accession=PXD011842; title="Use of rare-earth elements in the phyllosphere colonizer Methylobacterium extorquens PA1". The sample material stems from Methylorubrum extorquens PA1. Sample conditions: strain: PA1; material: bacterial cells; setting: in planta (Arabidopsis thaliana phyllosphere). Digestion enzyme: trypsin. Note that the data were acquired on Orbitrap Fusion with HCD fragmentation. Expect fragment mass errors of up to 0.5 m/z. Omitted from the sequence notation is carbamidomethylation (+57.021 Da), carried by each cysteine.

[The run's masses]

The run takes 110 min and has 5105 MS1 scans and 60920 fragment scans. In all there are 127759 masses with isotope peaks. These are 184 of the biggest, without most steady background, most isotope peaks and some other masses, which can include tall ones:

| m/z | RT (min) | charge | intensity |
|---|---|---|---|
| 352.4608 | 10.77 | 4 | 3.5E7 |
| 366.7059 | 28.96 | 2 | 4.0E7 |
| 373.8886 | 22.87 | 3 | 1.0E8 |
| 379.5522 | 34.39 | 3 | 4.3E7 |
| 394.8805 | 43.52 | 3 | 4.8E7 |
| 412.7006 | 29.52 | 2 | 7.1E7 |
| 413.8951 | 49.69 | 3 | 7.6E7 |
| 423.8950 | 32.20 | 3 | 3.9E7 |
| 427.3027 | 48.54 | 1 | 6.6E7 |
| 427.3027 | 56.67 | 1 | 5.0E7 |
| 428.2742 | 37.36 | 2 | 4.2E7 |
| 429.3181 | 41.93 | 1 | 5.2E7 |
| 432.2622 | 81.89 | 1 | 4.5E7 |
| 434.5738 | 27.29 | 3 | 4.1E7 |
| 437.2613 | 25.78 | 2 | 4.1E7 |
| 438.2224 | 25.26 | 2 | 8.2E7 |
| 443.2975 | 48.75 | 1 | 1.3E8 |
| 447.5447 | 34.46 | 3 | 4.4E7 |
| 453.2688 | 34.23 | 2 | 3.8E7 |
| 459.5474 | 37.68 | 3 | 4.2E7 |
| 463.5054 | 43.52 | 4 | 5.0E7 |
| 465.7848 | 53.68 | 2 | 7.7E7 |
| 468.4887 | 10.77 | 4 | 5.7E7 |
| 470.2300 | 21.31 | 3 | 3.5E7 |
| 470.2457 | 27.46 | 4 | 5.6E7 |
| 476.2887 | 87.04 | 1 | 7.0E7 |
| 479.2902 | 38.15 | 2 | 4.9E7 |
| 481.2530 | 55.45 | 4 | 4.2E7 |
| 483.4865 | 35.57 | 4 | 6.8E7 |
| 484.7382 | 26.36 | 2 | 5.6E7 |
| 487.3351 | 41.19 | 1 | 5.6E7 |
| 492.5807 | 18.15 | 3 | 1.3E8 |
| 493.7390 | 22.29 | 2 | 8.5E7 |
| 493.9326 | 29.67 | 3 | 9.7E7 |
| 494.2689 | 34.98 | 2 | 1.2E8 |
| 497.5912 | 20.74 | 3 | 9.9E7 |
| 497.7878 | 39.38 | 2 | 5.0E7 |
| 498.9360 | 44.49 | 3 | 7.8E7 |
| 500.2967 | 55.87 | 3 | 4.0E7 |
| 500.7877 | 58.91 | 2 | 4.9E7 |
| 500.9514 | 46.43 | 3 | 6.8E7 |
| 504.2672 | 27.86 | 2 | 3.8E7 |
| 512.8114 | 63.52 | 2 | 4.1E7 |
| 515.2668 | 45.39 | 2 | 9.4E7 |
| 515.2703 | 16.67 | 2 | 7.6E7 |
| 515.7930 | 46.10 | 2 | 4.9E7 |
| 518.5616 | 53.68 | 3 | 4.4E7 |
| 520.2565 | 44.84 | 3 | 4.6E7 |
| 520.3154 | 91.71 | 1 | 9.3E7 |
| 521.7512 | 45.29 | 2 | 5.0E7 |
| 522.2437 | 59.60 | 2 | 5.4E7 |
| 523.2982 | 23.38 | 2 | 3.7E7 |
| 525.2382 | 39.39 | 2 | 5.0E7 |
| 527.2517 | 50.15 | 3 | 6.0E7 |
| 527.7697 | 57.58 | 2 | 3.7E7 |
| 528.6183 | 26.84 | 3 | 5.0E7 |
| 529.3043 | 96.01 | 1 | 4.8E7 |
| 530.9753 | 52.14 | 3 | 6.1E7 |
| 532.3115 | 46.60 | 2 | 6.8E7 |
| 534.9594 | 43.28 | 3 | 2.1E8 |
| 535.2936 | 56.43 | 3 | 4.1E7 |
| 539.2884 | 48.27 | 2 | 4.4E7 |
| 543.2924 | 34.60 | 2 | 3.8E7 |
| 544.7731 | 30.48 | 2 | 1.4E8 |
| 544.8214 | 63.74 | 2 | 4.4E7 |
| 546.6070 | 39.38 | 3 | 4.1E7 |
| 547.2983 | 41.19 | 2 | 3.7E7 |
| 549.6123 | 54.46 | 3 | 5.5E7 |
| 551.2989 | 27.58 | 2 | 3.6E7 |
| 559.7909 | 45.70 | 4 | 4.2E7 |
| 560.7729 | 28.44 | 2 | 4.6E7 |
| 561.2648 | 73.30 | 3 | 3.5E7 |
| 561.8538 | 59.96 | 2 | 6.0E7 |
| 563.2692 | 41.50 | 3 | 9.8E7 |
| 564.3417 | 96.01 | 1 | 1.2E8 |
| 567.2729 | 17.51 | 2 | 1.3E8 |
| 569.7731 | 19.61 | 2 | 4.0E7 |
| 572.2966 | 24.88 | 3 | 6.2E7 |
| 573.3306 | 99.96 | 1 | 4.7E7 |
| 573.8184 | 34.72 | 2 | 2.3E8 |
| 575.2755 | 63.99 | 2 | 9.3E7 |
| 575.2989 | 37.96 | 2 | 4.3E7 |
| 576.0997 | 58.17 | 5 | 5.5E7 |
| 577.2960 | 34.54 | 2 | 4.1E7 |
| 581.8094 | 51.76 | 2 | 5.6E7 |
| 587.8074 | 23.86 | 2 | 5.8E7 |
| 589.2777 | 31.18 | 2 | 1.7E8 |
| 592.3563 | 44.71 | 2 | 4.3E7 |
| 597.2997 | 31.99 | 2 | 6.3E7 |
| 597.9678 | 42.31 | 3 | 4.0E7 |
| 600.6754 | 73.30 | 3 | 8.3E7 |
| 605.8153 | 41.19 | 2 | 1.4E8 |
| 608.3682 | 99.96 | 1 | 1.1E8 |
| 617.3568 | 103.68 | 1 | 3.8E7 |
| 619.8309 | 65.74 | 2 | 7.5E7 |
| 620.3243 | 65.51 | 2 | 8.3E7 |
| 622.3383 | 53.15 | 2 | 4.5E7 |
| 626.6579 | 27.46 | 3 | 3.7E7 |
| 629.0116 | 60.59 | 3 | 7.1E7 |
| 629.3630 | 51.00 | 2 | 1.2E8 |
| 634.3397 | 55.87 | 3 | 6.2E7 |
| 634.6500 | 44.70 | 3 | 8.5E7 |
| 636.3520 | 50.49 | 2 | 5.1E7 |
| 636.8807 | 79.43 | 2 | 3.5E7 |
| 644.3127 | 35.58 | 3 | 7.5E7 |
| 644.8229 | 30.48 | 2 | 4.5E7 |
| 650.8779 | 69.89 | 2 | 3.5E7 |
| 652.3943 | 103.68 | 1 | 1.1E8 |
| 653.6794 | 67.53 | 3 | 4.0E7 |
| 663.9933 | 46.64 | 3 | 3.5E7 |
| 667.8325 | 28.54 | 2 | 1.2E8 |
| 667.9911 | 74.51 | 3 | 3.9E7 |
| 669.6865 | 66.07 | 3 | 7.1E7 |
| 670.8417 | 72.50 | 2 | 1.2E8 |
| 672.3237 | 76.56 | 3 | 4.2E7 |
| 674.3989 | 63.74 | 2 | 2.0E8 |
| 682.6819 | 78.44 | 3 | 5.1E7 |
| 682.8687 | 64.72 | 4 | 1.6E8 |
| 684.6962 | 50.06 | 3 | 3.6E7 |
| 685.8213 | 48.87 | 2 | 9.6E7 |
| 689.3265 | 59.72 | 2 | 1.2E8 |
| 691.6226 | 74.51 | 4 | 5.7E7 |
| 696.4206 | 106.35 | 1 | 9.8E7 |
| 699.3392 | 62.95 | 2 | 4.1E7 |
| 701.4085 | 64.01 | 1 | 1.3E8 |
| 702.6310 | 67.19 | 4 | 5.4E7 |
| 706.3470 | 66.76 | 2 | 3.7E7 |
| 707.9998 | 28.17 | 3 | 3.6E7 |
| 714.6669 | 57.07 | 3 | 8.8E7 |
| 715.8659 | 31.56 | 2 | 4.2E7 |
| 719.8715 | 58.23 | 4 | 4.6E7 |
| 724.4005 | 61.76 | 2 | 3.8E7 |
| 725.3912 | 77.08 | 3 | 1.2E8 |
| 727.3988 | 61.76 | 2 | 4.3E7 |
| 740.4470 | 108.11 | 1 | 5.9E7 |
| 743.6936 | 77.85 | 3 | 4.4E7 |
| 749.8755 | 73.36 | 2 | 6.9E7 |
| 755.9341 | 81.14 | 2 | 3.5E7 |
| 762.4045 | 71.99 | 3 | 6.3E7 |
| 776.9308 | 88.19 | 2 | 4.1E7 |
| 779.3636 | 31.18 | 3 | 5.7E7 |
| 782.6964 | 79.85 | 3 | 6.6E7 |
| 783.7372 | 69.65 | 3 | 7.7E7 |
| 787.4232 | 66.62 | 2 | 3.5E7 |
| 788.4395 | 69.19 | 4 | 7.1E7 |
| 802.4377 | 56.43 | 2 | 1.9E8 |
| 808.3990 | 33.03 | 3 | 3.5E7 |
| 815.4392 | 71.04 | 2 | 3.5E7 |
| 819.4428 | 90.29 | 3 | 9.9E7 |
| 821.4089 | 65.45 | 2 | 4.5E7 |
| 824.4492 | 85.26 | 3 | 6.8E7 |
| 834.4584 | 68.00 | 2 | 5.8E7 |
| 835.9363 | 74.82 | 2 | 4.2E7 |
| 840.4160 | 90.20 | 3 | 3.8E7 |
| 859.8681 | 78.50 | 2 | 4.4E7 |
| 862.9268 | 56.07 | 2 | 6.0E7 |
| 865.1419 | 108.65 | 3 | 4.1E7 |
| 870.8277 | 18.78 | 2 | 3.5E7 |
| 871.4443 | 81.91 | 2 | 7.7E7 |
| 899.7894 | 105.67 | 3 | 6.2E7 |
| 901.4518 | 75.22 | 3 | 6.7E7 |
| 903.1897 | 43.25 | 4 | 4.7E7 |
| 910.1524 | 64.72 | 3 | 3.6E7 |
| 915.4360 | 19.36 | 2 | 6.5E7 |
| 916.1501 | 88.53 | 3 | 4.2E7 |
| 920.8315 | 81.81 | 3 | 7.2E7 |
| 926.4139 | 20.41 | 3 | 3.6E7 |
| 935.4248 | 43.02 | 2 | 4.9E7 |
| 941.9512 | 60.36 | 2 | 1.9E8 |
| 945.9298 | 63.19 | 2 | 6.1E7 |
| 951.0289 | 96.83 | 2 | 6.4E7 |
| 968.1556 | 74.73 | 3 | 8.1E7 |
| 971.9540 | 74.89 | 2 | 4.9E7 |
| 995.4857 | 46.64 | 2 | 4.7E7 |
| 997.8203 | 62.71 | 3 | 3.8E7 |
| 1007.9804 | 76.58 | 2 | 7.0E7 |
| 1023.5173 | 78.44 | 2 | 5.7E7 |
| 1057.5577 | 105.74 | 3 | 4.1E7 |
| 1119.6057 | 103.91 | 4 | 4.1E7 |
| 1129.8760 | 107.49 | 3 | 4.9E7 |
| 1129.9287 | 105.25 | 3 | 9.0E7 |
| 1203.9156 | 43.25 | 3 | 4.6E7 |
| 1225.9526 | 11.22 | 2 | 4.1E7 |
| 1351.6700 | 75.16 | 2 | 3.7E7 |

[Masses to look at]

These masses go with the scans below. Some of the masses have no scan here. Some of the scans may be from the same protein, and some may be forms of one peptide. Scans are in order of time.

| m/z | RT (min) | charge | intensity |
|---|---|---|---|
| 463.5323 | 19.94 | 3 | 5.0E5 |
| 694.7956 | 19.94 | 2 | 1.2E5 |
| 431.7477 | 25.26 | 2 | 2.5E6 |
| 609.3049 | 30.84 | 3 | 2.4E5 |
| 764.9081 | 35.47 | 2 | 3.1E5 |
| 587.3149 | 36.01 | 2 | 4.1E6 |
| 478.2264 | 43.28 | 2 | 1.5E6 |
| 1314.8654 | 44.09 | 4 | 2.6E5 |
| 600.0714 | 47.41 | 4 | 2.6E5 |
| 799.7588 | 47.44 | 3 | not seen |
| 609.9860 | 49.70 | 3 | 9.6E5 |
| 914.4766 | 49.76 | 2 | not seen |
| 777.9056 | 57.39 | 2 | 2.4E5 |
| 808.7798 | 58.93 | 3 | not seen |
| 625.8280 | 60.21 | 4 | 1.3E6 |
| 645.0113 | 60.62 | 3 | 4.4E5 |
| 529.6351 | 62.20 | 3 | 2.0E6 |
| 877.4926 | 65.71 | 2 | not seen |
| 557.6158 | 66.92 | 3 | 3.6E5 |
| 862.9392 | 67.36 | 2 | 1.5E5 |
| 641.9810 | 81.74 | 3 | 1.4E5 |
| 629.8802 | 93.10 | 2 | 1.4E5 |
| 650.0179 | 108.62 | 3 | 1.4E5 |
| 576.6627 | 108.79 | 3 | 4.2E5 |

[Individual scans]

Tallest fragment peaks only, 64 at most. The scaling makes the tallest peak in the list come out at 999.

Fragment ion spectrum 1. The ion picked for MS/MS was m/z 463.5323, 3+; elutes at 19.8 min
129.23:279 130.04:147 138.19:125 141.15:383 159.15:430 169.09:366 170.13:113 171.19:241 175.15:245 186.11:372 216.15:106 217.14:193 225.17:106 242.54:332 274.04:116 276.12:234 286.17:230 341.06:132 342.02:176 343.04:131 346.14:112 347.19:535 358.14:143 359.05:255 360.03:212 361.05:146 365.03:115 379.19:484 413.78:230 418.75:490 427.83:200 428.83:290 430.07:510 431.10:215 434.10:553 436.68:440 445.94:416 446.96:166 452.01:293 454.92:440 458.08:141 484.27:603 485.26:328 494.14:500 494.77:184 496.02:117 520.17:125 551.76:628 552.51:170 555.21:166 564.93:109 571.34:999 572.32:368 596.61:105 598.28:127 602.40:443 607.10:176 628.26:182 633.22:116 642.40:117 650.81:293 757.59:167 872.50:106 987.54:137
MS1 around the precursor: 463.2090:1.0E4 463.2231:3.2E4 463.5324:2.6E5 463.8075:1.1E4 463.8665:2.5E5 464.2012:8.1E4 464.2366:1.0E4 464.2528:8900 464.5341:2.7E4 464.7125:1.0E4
Labelled peaks:
ion	m/z
W immonium	159.15
y1	175.15
b2	186.11
y2	276.12
y3	347.19
y6++	379.19
y7++	436.68
y4	484.27
y8++	494.14
y9++	551.76
y5	571.34
y5 iso1	572.32
y10++	602.40
y7	872.50
y8	987.54
Call: ANTDDDWSHATR
Reliability: high, 99%

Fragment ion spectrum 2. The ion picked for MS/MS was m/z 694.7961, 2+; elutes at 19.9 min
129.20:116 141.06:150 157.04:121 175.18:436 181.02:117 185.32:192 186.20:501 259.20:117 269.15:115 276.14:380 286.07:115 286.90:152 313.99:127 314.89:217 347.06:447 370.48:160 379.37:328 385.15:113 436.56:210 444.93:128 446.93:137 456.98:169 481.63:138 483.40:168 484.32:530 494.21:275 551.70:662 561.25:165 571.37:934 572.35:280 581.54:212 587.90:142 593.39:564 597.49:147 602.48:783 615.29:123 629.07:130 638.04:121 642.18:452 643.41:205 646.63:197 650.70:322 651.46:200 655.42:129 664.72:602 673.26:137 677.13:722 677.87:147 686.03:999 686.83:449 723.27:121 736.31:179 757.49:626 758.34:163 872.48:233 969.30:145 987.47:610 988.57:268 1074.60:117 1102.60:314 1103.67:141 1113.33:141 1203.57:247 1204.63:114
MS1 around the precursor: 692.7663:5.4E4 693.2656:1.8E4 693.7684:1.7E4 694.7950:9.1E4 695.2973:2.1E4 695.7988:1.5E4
The same neutral mass as scan 1, in a different charge state and at about the same time. Shared peaks include scan 1's y4, y5, y6++, y7, y8, y8++, y9++ and y10++.
Labelled peaks:
ion	m/z
y1	175.18
b2	186.20
a3 or y2-NH3	259.20
b3-H2O	269.15
y2	276.14
y6++	379.37
b4-NH3	385.15
y4	484.32
y8++	494.21
y9++	551.70
y5	571.37
y5 iso1	572.35
y10++	602.48
b6-NH3	615.29
parent-H2O++	686.03
y6	757.49
y6 iso1	758.34
y7	872.48
y8	987.47
y8 iso1	988.57
y9	1102.60
y9 iso1	1103.67
y10	1203.57
y10 iso1	1204.63
Call: ANTDDDWSHATR
Reliability: high, 99%

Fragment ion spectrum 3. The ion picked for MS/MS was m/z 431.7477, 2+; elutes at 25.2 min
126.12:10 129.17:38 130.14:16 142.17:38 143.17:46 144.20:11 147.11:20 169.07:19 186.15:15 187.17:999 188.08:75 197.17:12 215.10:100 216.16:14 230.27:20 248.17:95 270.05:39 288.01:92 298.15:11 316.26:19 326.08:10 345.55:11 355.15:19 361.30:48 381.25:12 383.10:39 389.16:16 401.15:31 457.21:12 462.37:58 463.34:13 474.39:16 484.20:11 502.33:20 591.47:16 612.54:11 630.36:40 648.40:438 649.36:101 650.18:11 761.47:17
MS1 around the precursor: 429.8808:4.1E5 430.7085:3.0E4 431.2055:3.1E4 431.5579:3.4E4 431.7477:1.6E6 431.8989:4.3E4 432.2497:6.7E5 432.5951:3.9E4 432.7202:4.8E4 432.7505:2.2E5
Labelled peaks:
ion	m/z
y1-H2O	129.17
a2	187.17
b2	215.10
y2-H2O	230.27
y2	248.17
y3	361.30
b4-H2O	383.10
b4	401.15
y4	462.37
y4 iso1	463.34
y6-H2O	630.36
y6	648.40
y6 iso1	649.36
Call: TIGETLTK
Reliability: high, 99%

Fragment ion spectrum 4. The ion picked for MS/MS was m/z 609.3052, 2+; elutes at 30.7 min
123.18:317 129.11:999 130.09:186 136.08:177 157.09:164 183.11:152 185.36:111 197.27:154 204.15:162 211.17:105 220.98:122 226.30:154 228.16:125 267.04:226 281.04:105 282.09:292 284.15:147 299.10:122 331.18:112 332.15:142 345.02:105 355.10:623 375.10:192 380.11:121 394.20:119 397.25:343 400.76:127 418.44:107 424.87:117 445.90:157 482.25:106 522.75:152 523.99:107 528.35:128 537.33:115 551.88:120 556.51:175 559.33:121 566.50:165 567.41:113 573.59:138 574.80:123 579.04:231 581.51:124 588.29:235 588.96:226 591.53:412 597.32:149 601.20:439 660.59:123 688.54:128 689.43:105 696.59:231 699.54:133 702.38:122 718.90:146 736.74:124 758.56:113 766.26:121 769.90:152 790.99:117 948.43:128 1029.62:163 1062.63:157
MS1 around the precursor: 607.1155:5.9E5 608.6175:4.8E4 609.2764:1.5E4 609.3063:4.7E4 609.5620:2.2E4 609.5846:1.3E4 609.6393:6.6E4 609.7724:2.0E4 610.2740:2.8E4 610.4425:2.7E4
Labelled peaks: no ion series assigned
Call: unknown

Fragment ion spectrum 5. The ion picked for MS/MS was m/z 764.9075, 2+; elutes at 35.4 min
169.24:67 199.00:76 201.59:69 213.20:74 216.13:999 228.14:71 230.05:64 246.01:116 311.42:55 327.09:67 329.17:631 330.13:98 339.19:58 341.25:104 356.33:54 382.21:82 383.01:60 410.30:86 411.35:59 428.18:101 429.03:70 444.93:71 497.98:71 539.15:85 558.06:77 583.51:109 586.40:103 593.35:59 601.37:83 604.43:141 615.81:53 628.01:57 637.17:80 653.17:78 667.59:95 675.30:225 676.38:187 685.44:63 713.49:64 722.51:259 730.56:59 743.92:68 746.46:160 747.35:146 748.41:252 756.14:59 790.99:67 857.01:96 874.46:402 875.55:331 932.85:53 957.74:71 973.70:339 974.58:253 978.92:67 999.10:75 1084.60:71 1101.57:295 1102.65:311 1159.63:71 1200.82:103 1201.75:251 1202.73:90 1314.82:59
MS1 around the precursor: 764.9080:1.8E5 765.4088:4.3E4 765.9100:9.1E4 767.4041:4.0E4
Labelled peaks:
ion	m/z
b2-NH3	199.00
b2	216.13
y2-H2O	228.14
y2	246.01
b3	329.17
b4-H2O	410.30
b4	428.18
b5-NH3	539.15
y5-H2O	586.40
y5	604.43
y6	675.30
y7	746.46
parent-H2O++	756.14
y8	874.46
y9	973.70
y9 iso1	974.58
y10-NH3	1084.60
y10	1101.57
y11	1200.82
Call: SQIVQVQAAQTEAR
Reliability: high, 99%

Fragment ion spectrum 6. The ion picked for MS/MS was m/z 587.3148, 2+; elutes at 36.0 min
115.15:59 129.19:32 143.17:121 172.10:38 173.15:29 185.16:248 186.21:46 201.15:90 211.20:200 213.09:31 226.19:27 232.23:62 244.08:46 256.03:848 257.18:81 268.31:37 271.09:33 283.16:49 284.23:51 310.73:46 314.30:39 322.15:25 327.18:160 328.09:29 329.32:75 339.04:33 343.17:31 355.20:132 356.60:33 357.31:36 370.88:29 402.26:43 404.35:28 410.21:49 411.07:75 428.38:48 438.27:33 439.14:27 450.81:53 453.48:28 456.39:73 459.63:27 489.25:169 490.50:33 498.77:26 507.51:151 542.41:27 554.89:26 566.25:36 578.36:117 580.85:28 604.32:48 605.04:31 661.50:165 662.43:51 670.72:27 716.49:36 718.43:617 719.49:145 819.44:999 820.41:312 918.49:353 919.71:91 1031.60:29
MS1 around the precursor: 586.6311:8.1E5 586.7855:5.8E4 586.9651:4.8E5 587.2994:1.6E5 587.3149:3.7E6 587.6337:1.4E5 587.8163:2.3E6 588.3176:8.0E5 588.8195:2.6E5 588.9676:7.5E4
Labelled peaks:
ion	m/z
a2	115.15
b2	143.17
y2	232.23
b3	256.03
y3-H2O or a4	327.18
b4	355.20
y4	402.26
y9++	410.21
a5	428.38
b5-H2O	438.27
b5	456.39
y5	489.25
y11-H2O++	507.51
a7	542.41
parent-H2O++	578.36
y6	604.32
y7	661.50
y7 iso1	662.43
y8	718.43
y8 iso1	719.49
y9	819.44
y9 iso1	820.41
y10	918.49
y11	1031.60
Call: AALVTGGDSGIGR
Reliability: high, 99%

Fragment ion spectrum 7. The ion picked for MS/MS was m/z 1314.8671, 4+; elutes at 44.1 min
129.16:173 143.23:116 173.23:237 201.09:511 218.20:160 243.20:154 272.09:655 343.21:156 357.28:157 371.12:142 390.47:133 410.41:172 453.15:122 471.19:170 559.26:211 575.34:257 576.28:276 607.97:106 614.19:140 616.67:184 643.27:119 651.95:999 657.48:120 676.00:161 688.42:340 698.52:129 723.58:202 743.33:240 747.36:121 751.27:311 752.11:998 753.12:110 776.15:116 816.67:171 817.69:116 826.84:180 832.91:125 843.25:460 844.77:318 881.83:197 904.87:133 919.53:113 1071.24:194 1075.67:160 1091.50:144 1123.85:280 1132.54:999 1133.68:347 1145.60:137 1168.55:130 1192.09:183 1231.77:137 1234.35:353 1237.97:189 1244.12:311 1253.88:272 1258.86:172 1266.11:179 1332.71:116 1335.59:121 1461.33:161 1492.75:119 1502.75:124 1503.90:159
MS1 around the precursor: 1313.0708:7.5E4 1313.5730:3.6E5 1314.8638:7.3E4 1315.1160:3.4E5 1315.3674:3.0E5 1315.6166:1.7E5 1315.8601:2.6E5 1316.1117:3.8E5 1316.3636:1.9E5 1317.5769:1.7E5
Labelled peaks: no ion series assigned
Call: unidentified

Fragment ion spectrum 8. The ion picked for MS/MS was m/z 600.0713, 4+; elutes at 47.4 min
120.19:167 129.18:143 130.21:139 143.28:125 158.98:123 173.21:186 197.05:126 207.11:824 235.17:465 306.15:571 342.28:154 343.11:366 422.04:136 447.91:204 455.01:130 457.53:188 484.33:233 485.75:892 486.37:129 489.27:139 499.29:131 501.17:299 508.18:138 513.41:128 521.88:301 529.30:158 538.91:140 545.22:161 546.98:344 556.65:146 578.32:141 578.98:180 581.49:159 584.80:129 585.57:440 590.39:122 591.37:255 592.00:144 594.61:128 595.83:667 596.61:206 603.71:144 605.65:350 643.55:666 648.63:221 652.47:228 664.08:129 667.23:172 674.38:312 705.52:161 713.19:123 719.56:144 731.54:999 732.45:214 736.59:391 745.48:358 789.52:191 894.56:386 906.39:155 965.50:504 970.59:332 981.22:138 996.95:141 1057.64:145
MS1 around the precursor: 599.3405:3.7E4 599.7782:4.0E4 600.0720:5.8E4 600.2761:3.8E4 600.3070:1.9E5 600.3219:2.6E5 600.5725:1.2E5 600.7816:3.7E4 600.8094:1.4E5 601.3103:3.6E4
Labelled peaks:
ion	m/z
y1-H2O	129.18
b7++	343.11
y9++	529.30
y4	545.22
parent-H2O++++	595.83
y11++	643.55
y5	674.38
b14-H2O++	705.52
y20+++	719.56
y13++	736.59
y6	745.48
y8	970.59
y9	1057.64
Call: QLAEKGGLESVDLSPQAEEIRK
Reliability: high, 99%

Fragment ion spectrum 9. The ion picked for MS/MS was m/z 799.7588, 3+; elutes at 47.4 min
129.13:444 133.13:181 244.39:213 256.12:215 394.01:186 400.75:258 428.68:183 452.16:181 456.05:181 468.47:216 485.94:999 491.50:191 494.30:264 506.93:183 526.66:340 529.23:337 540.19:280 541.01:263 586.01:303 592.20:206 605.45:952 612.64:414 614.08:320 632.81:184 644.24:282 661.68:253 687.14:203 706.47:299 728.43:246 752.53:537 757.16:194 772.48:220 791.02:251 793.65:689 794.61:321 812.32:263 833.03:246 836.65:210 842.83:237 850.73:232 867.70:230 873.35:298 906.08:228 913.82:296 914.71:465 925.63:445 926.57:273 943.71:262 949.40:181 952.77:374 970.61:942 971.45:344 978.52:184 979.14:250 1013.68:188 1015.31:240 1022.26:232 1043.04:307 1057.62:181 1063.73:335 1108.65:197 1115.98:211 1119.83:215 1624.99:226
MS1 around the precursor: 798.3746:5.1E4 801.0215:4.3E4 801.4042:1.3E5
The same neutral mass as scan 8, in a different charge state and at about the same time. Shared peaks include that scan's y8, y9 and y9++.
Labelled peaks:
ion	m/z
y1-H2O	129.13
y8++	485.94
y13+++	491.50
y9++	529.23
y10++	586.01
b12-H2O++	605.45
b12++	614.08
y6-NH3	728.43
y21+++	757.16
y7	873.35
y17++	914.71
y8	970.61
y8 iso1	971.45
y18++	978.52
b10	1013.68
y19++	1043.04
y9	1057.62
Call: QLAEKGGLESVDLSPQAEEIRK
Reliability: fairly high, 90%

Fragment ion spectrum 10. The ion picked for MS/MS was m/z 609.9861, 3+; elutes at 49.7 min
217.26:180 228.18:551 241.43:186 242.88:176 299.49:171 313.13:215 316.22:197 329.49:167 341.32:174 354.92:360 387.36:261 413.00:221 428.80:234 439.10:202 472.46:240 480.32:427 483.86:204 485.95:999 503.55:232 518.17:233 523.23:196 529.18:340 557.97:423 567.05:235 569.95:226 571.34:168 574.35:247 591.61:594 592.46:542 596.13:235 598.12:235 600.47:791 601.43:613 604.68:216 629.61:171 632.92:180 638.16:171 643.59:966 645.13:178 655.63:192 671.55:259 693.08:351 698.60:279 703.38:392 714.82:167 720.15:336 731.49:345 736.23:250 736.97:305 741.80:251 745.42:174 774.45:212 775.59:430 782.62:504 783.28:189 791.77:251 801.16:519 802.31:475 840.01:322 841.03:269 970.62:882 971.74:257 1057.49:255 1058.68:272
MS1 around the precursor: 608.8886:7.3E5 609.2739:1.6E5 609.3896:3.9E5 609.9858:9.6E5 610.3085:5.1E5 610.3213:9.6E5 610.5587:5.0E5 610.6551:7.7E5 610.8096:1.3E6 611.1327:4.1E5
Relative to scan 9, the neutral mass is about 569.32 Da lighter. Shared peaks include scan 9's y8, y8++, y9 and y9++.
Labelled peaks:
ion	m/z
b3	228.18
y8++	485.95
y9++	529.18
y11++	643.59
y12++	693.08
y6	745.42
y14++	801.16
y8	970.62
y8 iso1	971.74
y9	1057.49
Call: GGLESVDLSPQAEEIRK
Reliability: high, 99%

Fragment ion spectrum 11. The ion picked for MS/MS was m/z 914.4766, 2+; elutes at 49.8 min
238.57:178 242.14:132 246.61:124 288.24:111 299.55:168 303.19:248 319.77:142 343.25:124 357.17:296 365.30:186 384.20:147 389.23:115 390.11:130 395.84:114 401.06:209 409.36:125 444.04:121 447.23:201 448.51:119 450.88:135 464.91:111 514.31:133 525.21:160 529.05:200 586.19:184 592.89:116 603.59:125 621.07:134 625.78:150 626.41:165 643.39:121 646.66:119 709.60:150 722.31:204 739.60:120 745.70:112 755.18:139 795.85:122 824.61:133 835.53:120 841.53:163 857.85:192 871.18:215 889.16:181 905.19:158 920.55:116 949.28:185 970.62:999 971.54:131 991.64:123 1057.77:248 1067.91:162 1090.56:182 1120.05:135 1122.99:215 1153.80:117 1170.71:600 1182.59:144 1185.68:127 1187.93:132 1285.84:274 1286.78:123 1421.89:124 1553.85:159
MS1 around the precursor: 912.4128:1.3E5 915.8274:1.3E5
The same neutral mass as scan 10, in a different charge state and at about the same time. Shared peaks include scan 10's y6, y8, y9 and y11++.
Labelled peaks:
ion	m/z
y2	303.19
b4	357.17
b5	444.04
b6-H2O	525.21
y10++	586.19
y11++	643.39
y6	745.70
y15++	857.85
y8	970.62
y8 iso1	971.54
y9	1057.77
y10	1170.71
y11	1285.84
y11 iso1	1286.78
Call: GGLESVDLSPQAEEIRK
Reliability: high, 99%

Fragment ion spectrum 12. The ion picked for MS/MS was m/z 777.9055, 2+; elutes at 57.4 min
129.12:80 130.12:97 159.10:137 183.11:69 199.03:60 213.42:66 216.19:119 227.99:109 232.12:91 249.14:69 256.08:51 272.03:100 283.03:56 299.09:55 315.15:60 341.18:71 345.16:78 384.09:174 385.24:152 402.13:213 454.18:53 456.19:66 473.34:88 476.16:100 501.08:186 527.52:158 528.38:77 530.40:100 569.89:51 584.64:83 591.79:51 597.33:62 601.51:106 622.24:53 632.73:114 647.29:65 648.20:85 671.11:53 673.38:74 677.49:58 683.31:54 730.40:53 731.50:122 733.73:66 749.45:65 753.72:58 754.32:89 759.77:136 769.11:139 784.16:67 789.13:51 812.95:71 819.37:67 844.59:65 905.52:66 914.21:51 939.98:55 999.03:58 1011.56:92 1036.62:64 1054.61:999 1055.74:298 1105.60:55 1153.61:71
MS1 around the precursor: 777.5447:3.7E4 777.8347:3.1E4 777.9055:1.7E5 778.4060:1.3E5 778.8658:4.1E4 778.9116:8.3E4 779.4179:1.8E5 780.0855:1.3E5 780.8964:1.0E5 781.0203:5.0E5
Labelled peaks:
ion	m/z
y2	232.12
b2-H2O	256.08
y3	345.16
b3-H2O	384.09
b3	402.13
y4	473.34
b4	501.08
y5	530.40
y6	601.51
a6	683.31
y7	730.40
parent-H2O++	769.11
y8	844.59
y10-H2O	1036.62
y10	1054.61
y10 iso1	1055.74
y11	1153.61
Call: WSQVPLNEAGQIGR
Reliability: high, 99%

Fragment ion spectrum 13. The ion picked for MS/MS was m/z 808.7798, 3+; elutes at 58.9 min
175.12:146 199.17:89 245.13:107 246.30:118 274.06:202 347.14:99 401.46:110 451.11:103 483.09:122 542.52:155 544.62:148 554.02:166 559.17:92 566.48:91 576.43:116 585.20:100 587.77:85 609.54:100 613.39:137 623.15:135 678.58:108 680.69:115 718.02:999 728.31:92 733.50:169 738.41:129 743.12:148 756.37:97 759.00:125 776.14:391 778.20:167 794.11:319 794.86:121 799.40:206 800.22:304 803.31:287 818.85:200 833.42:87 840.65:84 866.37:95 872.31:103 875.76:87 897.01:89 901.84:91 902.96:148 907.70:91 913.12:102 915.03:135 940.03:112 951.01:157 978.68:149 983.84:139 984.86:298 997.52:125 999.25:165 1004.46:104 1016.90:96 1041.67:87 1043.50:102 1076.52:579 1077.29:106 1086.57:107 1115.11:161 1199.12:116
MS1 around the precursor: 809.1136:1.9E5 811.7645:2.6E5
Labelled peaks: no ion series assigned
Call: unassigned

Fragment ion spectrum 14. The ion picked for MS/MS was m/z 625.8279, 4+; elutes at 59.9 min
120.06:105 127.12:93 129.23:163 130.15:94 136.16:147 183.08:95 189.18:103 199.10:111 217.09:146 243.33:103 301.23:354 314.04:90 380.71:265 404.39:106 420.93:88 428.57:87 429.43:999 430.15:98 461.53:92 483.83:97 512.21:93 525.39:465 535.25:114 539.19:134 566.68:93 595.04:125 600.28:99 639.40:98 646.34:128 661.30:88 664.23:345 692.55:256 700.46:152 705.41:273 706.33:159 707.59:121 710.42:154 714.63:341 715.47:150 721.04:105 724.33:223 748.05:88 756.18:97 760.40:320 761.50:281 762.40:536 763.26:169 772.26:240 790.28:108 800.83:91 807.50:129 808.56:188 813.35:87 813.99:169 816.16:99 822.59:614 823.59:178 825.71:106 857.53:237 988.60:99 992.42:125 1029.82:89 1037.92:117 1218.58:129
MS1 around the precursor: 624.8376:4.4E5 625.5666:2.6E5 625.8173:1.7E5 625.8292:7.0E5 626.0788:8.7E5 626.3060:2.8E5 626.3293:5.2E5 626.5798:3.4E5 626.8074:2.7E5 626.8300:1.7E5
Labelled peaks:
ion	m/z
F immonium	120.06
y1-H2O	129.23
Y immonium	136.16
a2	189.18
b2-H2O	199.10
b2	217.09
y3	301.23
b3	314.04
y7++	380.71
y8++	429.43
y5	535.25
b6-NH3	639.40
y6-NH3	646.34
b12++	707.59
y13++	714.63
y7	760.40
y20+++	762.40
b13++	772.26
b14++	822.59
y8	857.53
y18++	1037.92
Call: TDPLTKYPRPPFETPPQSFPGK
Reliability: high, 99%

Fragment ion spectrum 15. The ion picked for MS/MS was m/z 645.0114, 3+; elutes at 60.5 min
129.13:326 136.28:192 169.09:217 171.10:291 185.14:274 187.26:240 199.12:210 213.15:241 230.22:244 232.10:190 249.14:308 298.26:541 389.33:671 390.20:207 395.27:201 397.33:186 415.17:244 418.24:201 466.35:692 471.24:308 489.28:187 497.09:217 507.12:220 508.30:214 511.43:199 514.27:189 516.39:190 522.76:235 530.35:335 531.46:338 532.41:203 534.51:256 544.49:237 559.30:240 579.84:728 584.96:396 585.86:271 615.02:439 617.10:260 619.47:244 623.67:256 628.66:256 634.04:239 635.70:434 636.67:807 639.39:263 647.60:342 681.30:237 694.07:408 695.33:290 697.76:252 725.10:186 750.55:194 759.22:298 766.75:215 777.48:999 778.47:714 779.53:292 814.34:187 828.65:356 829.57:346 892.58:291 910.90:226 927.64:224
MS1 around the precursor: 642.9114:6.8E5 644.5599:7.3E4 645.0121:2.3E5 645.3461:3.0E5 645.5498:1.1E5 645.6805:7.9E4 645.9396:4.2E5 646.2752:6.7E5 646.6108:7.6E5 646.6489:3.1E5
Labelled peaks:
ion	m/z
y2	232.10
y7++	389.33
y3	395.27
y4	466.35
b5	531.46
parent-H2O+++	639.39
y7	777.48
b8	828.65
y8	892.58
b9	927.64
Call: KAAIFPAEVNDPTLAYGR
Reliability: high, 99%

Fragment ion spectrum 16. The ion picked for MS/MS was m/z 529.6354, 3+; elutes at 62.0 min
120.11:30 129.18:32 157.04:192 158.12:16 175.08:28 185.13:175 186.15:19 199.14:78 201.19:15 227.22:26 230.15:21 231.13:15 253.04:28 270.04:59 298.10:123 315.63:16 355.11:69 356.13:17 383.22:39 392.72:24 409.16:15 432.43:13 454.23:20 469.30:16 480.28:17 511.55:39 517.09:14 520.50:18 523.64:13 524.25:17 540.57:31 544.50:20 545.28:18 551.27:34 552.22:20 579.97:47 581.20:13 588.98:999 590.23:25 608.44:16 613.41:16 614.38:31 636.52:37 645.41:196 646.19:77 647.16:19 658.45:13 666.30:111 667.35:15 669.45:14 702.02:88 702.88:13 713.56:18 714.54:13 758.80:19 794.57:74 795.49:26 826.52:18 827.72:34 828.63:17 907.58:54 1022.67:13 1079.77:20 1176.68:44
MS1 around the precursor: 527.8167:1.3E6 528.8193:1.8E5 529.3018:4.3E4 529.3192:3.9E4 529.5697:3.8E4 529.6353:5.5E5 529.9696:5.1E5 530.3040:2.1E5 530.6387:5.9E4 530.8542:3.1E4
Labelled peaks:
ion	m/z
a2 or y1-H2O	157.04
y1	175.08
b2	185.13
b3	298.10
y8++	454.23
y10++	540.57
y5	551.27
y11-H2O++	579.97
y11++	588.98
y12-H2O++	636.52
y12++	645.41
y6	666.30
y6 iso1	667.35
y13++	702.02
y7	794.57
y7 iso1	795.49
y8	907.58
y11	1176.68
Call: ALLLPGDIKDAAYAR
Reliability: high, 99%

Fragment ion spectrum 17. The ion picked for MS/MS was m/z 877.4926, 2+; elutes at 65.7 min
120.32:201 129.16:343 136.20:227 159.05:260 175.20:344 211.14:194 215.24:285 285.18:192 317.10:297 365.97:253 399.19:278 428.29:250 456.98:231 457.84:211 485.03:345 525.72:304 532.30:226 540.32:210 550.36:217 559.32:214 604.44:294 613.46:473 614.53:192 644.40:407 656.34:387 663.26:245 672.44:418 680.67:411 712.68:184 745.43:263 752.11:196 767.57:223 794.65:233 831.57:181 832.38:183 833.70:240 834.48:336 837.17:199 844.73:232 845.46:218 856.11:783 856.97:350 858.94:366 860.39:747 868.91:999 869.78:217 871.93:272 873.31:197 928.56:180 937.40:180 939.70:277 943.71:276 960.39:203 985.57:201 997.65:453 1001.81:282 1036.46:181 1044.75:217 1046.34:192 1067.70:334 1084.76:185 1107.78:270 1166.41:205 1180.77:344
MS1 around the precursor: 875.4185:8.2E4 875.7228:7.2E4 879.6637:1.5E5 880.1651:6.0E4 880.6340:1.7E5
Labelled peaks: no ion series assigned
Call: no confident match

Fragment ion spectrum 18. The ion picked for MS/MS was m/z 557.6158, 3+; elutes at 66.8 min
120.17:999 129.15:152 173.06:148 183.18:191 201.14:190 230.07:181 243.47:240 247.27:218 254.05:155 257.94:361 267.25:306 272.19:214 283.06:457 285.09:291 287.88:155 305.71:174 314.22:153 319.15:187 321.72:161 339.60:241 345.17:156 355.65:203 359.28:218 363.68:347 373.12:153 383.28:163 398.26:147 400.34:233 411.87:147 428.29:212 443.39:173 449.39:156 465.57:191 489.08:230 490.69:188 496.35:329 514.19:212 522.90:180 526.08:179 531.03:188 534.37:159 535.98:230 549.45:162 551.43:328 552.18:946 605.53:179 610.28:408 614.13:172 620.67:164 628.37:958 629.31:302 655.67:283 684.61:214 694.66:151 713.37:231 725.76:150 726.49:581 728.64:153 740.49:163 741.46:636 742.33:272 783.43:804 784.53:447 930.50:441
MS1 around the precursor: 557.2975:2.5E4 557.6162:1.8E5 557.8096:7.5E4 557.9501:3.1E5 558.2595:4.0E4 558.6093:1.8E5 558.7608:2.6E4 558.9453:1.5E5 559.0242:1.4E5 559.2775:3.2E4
Labelled peaks:
ion	m/z
F immonium	120.17
y1-H2O	129.15
b4++	257.94
b2-H2O	267.25
b2	285.09
y3	319.15
y6++	363.68
b4-H2O	496.35
b4	514.19
b5-H2O	610.28
b5	628.37
y6	726.49
b6	741.46
b6 iso1	742.33
y7	783.43
y7 iso1	784.53
y8	930.50
Call: HFQTNIFGPFYATK
Reliability: high, 99%

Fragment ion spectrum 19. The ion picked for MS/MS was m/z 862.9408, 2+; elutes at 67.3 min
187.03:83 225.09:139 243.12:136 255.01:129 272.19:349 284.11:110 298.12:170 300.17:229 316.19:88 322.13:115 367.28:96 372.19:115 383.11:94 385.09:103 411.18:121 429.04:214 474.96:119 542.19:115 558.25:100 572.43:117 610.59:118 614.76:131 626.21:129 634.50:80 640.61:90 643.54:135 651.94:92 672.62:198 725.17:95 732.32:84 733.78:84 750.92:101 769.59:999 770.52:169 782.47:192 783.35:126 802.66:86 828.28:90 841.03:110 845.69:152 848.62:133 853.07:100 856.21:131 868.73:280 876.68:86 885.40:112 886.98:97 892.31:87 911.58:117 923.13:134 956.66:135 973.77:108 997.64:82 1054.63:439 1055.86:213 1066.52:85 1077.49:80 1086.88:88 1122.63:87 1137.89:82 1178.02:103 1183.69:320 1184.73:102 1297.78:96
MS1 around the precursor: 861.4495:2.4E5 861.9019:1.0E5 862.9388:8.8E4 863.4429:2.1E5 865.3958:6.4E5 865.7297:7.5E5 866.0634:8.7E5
Labelled peaks:
ion	m/z
b2	187.03
y2 or a3	272.19
b3	300.17
y3-H2O	367.28
b4-H2O	411.18
b5	542.19
a6	643.54
y6	672.62
y7	769.59
y7 iso1	770.52
y8	868.73
b9	956.66
y9	997.64
y10	1054.63
y11	1183.69
y11 iso1	1184.73
Call: GEIELEGEVPESALPR
Reliability: high, 99%

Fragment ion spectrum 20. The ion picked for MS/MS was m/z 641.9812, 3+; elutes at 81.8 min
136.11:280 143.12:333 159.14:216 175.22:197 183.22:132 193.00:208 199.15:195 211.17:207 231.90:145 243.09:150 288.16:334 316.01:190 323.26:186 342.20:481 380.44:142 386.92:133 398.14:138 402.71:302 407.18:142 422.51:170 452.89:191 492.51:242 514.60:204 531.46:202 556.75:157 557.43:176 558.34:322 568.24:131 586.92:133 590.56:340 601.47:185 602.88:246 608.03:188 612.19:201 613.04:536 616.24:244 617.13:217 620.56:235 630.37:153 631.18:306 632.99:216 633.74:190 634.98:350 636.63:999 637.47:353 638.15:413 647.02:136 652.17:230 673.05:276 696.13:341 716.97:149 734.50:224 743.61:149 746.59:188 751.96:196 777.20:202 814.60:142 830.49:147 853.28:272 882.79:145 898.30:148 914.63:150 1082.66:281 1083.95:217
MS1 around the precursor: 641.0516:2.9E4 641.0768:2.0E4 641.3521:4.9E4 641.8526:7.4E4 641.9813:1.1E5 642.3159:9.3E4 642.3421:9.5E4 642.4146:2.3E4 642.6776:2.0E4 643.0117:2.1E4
Labelled peaks: no ion series assigned
Call: unknown

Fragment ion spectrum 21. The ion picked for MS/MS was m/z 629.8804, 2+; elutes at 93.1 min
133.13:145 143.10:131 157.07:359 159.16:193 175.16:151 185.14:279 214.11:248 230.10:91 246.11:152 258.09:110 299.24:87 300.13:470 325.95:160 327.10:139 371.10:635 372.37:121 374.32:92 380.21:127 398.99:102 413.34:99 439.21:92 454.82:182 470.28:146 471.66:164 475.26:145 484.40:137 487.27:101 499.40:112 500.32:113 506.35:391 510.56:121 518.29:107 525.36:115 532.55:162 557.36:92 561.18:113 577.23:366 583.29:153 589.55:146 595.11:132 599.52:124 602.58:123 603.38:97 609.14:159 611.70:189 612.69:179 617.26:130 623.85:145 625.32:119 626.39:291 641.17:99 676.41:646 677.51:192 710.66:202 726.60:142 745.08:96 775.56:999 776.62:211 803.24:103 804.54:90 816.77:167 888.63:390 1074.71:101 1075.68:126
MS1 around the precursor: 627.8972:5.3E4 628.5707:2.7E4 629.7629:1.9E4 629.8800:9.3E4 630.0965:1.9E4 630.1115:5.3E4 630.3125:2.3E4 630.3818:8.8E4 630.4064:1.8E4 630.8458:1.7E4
Labelled peaks:
ion	m/z
a2 or y1-H2O	157.07
y1	175.16
b2	185.14
b3	300.13
b4	371.10
b5	484.40
y4	506.35
y5	577.23
b6	583.29
y6	676.41
y6 iso1	677.51
y7	775.56
y7 iso1	776.62
y8	888.63
y10	1074.71
Call: LADAIVVAALFR
Reliability: high, 99%

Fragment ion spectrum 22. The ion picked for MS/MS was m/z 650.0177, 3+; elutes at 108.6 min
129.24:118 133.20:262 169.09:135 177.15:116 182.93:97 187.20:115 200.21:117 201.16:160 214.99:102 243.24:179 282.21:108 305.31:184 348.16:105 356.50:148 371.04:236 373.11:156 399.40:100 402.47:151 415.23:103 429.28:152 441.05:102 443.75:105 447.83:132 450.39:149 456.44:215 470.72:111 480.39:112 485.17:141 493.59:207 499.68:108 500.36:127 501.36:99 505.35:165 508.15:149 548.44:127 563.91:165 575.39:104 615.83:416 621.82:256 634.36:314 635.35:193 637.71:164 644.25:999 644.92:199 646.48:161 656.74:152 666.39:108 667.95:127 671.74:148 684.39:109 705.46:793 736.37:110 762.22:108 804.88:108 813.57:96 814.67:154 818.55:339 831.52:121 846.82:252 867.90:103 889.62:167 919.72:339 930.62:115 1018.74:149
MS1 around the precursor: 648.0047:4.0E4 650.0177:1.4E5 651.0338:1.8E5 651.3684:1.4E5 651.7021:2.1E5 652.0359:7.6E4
Labelled peaks:
ion	m/z
b2 or y1-H2O	129.24
y2-NH3	187.20
b3	243.24
y3	305.31
y5	505.35
y12++	615.83
y6	634.36
parent-H2O+++	644.25
y7	705.46
b8-H2O or b16-H2O++	813.57
y8	818.55
b8	831.52
y9	919.72
b9	930.62
y10	1018.74
Call: GANQLFSLVVTIAEAETGK
Reliability: high, 99%

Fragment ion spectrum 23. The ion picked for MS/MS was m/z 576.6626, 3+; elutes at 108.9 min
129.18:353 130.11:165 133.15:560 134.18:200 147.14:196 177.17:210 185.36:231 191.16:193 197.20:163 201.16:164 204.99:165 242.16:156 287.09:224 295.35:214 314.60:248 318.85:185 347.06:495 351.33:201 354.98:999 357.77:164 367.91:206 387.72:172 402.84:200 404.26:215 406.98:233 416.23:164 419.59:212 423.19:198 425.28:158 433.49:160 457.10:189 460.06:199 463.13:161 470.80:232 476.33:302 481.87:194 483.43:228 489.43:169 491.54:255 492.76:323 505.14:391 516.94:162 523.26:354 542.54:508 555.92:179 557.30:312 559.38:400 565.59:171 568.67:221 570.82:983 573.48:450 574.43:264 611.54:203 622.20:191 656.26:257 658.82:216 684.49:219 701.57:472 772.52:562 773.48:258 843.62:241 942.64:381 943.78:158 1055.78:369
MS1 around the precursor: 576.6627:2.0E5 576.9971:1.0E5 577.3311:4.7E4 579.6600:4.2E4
Labelled peaks:
ion	m/z
b2	129.18
y1	147.14
b3	242.16
y6++	351.33
b5-H2O	425.28
b6-NH3	557.30
parent-H2O+++	570.82
y5	573.48
y6-NH3	684.49
y6	701.57
y7	772.52
y7 iso1	773.48
b9	843.62
y9	942.64
y9 iso1	943.78
y10	1055.78
Call: GALSNMVLGLAQLLAEK
Reliability: high, 99%

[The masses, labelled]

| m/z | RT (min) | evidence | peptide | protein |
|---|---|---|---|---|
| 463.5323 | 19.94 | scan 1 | ANTDDDWSHATR | DUF2380 domain-containing protein (Q8GEK7) |
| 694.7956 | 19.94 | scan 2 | ANTDDDWSHATR | DUF2380 domain-containing protein (Q8GEK7) |
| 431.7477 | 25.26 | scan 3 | TIGETLTK | AraC family transcriptional regulator (A0A1S1PA48) |
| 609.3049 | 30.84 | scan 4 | unknown | - |
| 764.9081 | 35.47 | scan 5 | SQIVQVQAAQTEAR | Efflux RND transporter periplasmic adaptor subunit (A0AAX3WEE2) |
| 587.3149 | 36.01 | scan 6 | AALVTGGDSGIGR | Putative glucose dehydrogenase, NAD(P)-binding domain (A0A2N9AKG6) |
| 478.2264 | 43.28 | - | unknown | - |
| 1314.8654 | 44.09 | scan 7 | unknown | - |
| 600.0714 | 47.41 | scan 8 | QLAEKGGLESVDLSPQAEEIRK | DUF2380 domain-containing protein (Q8GEK7) |
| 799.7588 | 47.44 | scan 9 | QLAEKGGLESVDLSPQAEEIRK | DUF2380 domain-containing protein (Q8GEK7) |
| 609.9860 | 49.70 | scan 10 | GGLESVDLSPQAEEIRK | DUF2380 domain-containing protein (Q8GEK7) |
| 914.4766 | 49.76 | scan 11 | GGLESVDLSPQAEEIRK | DUF2380 domain-containing protein (Q8GEK7) |
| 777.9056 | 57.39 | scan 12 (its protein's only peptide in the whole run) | WSQVPLNEAGQIGR | Formyl transferase (A0AAX3WKS8) (rests on one peptide) |
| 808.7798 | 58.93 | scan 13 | unknown | - |
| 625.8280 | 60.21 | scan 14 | TDPLTKYPRPPFETPPQSFPGK | Putative glucose dehydrogenase, NAD(P)-binding domain (A0A2N9AKG6) |
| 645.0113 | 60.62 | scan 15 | KAAIFPAEVNDPTLAYGR | DUF2380 domain-containing protein (Q8GEK7) |
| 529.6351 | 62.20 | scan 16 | ALLLPGDIKDAAYAR | Putative glucose dehydrogenase, NAD(P)-binding domain (A0A2N9AKG6) |
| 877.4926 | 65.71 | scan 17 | unknown | - |
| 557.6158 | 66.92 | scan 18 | HFQTNIFGPFYATK | Putative glucose dehydrogenase, NAD(P)-binding domain (A0A2N9AKG6) |
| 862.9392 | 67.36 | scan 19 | GEIELEGEVPESALPR | Efflux RND transporter periplasmic adaptor subunit (A0AAX3WEE2) |
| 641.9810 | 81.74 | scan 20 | unknown | - |
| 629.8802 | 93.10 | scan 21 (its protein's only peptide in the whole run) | LADAIVVAALFR | Putative glutamate--cysteine ligase 2 (A0AAX3WE80) (rests on one peptide) |
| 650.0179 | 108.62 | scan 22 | GANQLFSLVVTIAEAETGK | DUF2380 domain-containing protein (Q8GEK7) |
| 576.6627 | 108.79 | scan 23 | GALSNMVLGLAQLLAEK | Putative glucose dehydrogenase, NAD(P)-binding domain (A0A2N9AKG6) |

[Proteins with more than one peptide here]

- Scans 1, 2, 8, 9, 10, 11, 15 and 22: 5 peptides of DUF2380 domain-containing protein (Q8GEK7, Methylorubrum extorquens). These scans cover residues 32-49, 69-90, 121-139 and 150-161 of its 177 residues.
- Scans 5 and 19: 2 peptides of Efflux RND transporter periplasmic adaptor subunit (KEC54_22110, A0AAX3WEE2, Methylorubrum extorquens). These scans cover residues 130-143 and 243-258 of its 402 residues.
- Scans 6, 14, 16, 18 and 23: 5 peptides of Putative glucose dehydrogenase, NAD(P)-binding domain (TK0001_1237, A0A2N9AKG6, Methylorubrum extorquens). These scans cover residues 2-23, 48-60, 99-113, 153-166 and 201-217 of its 290 residues.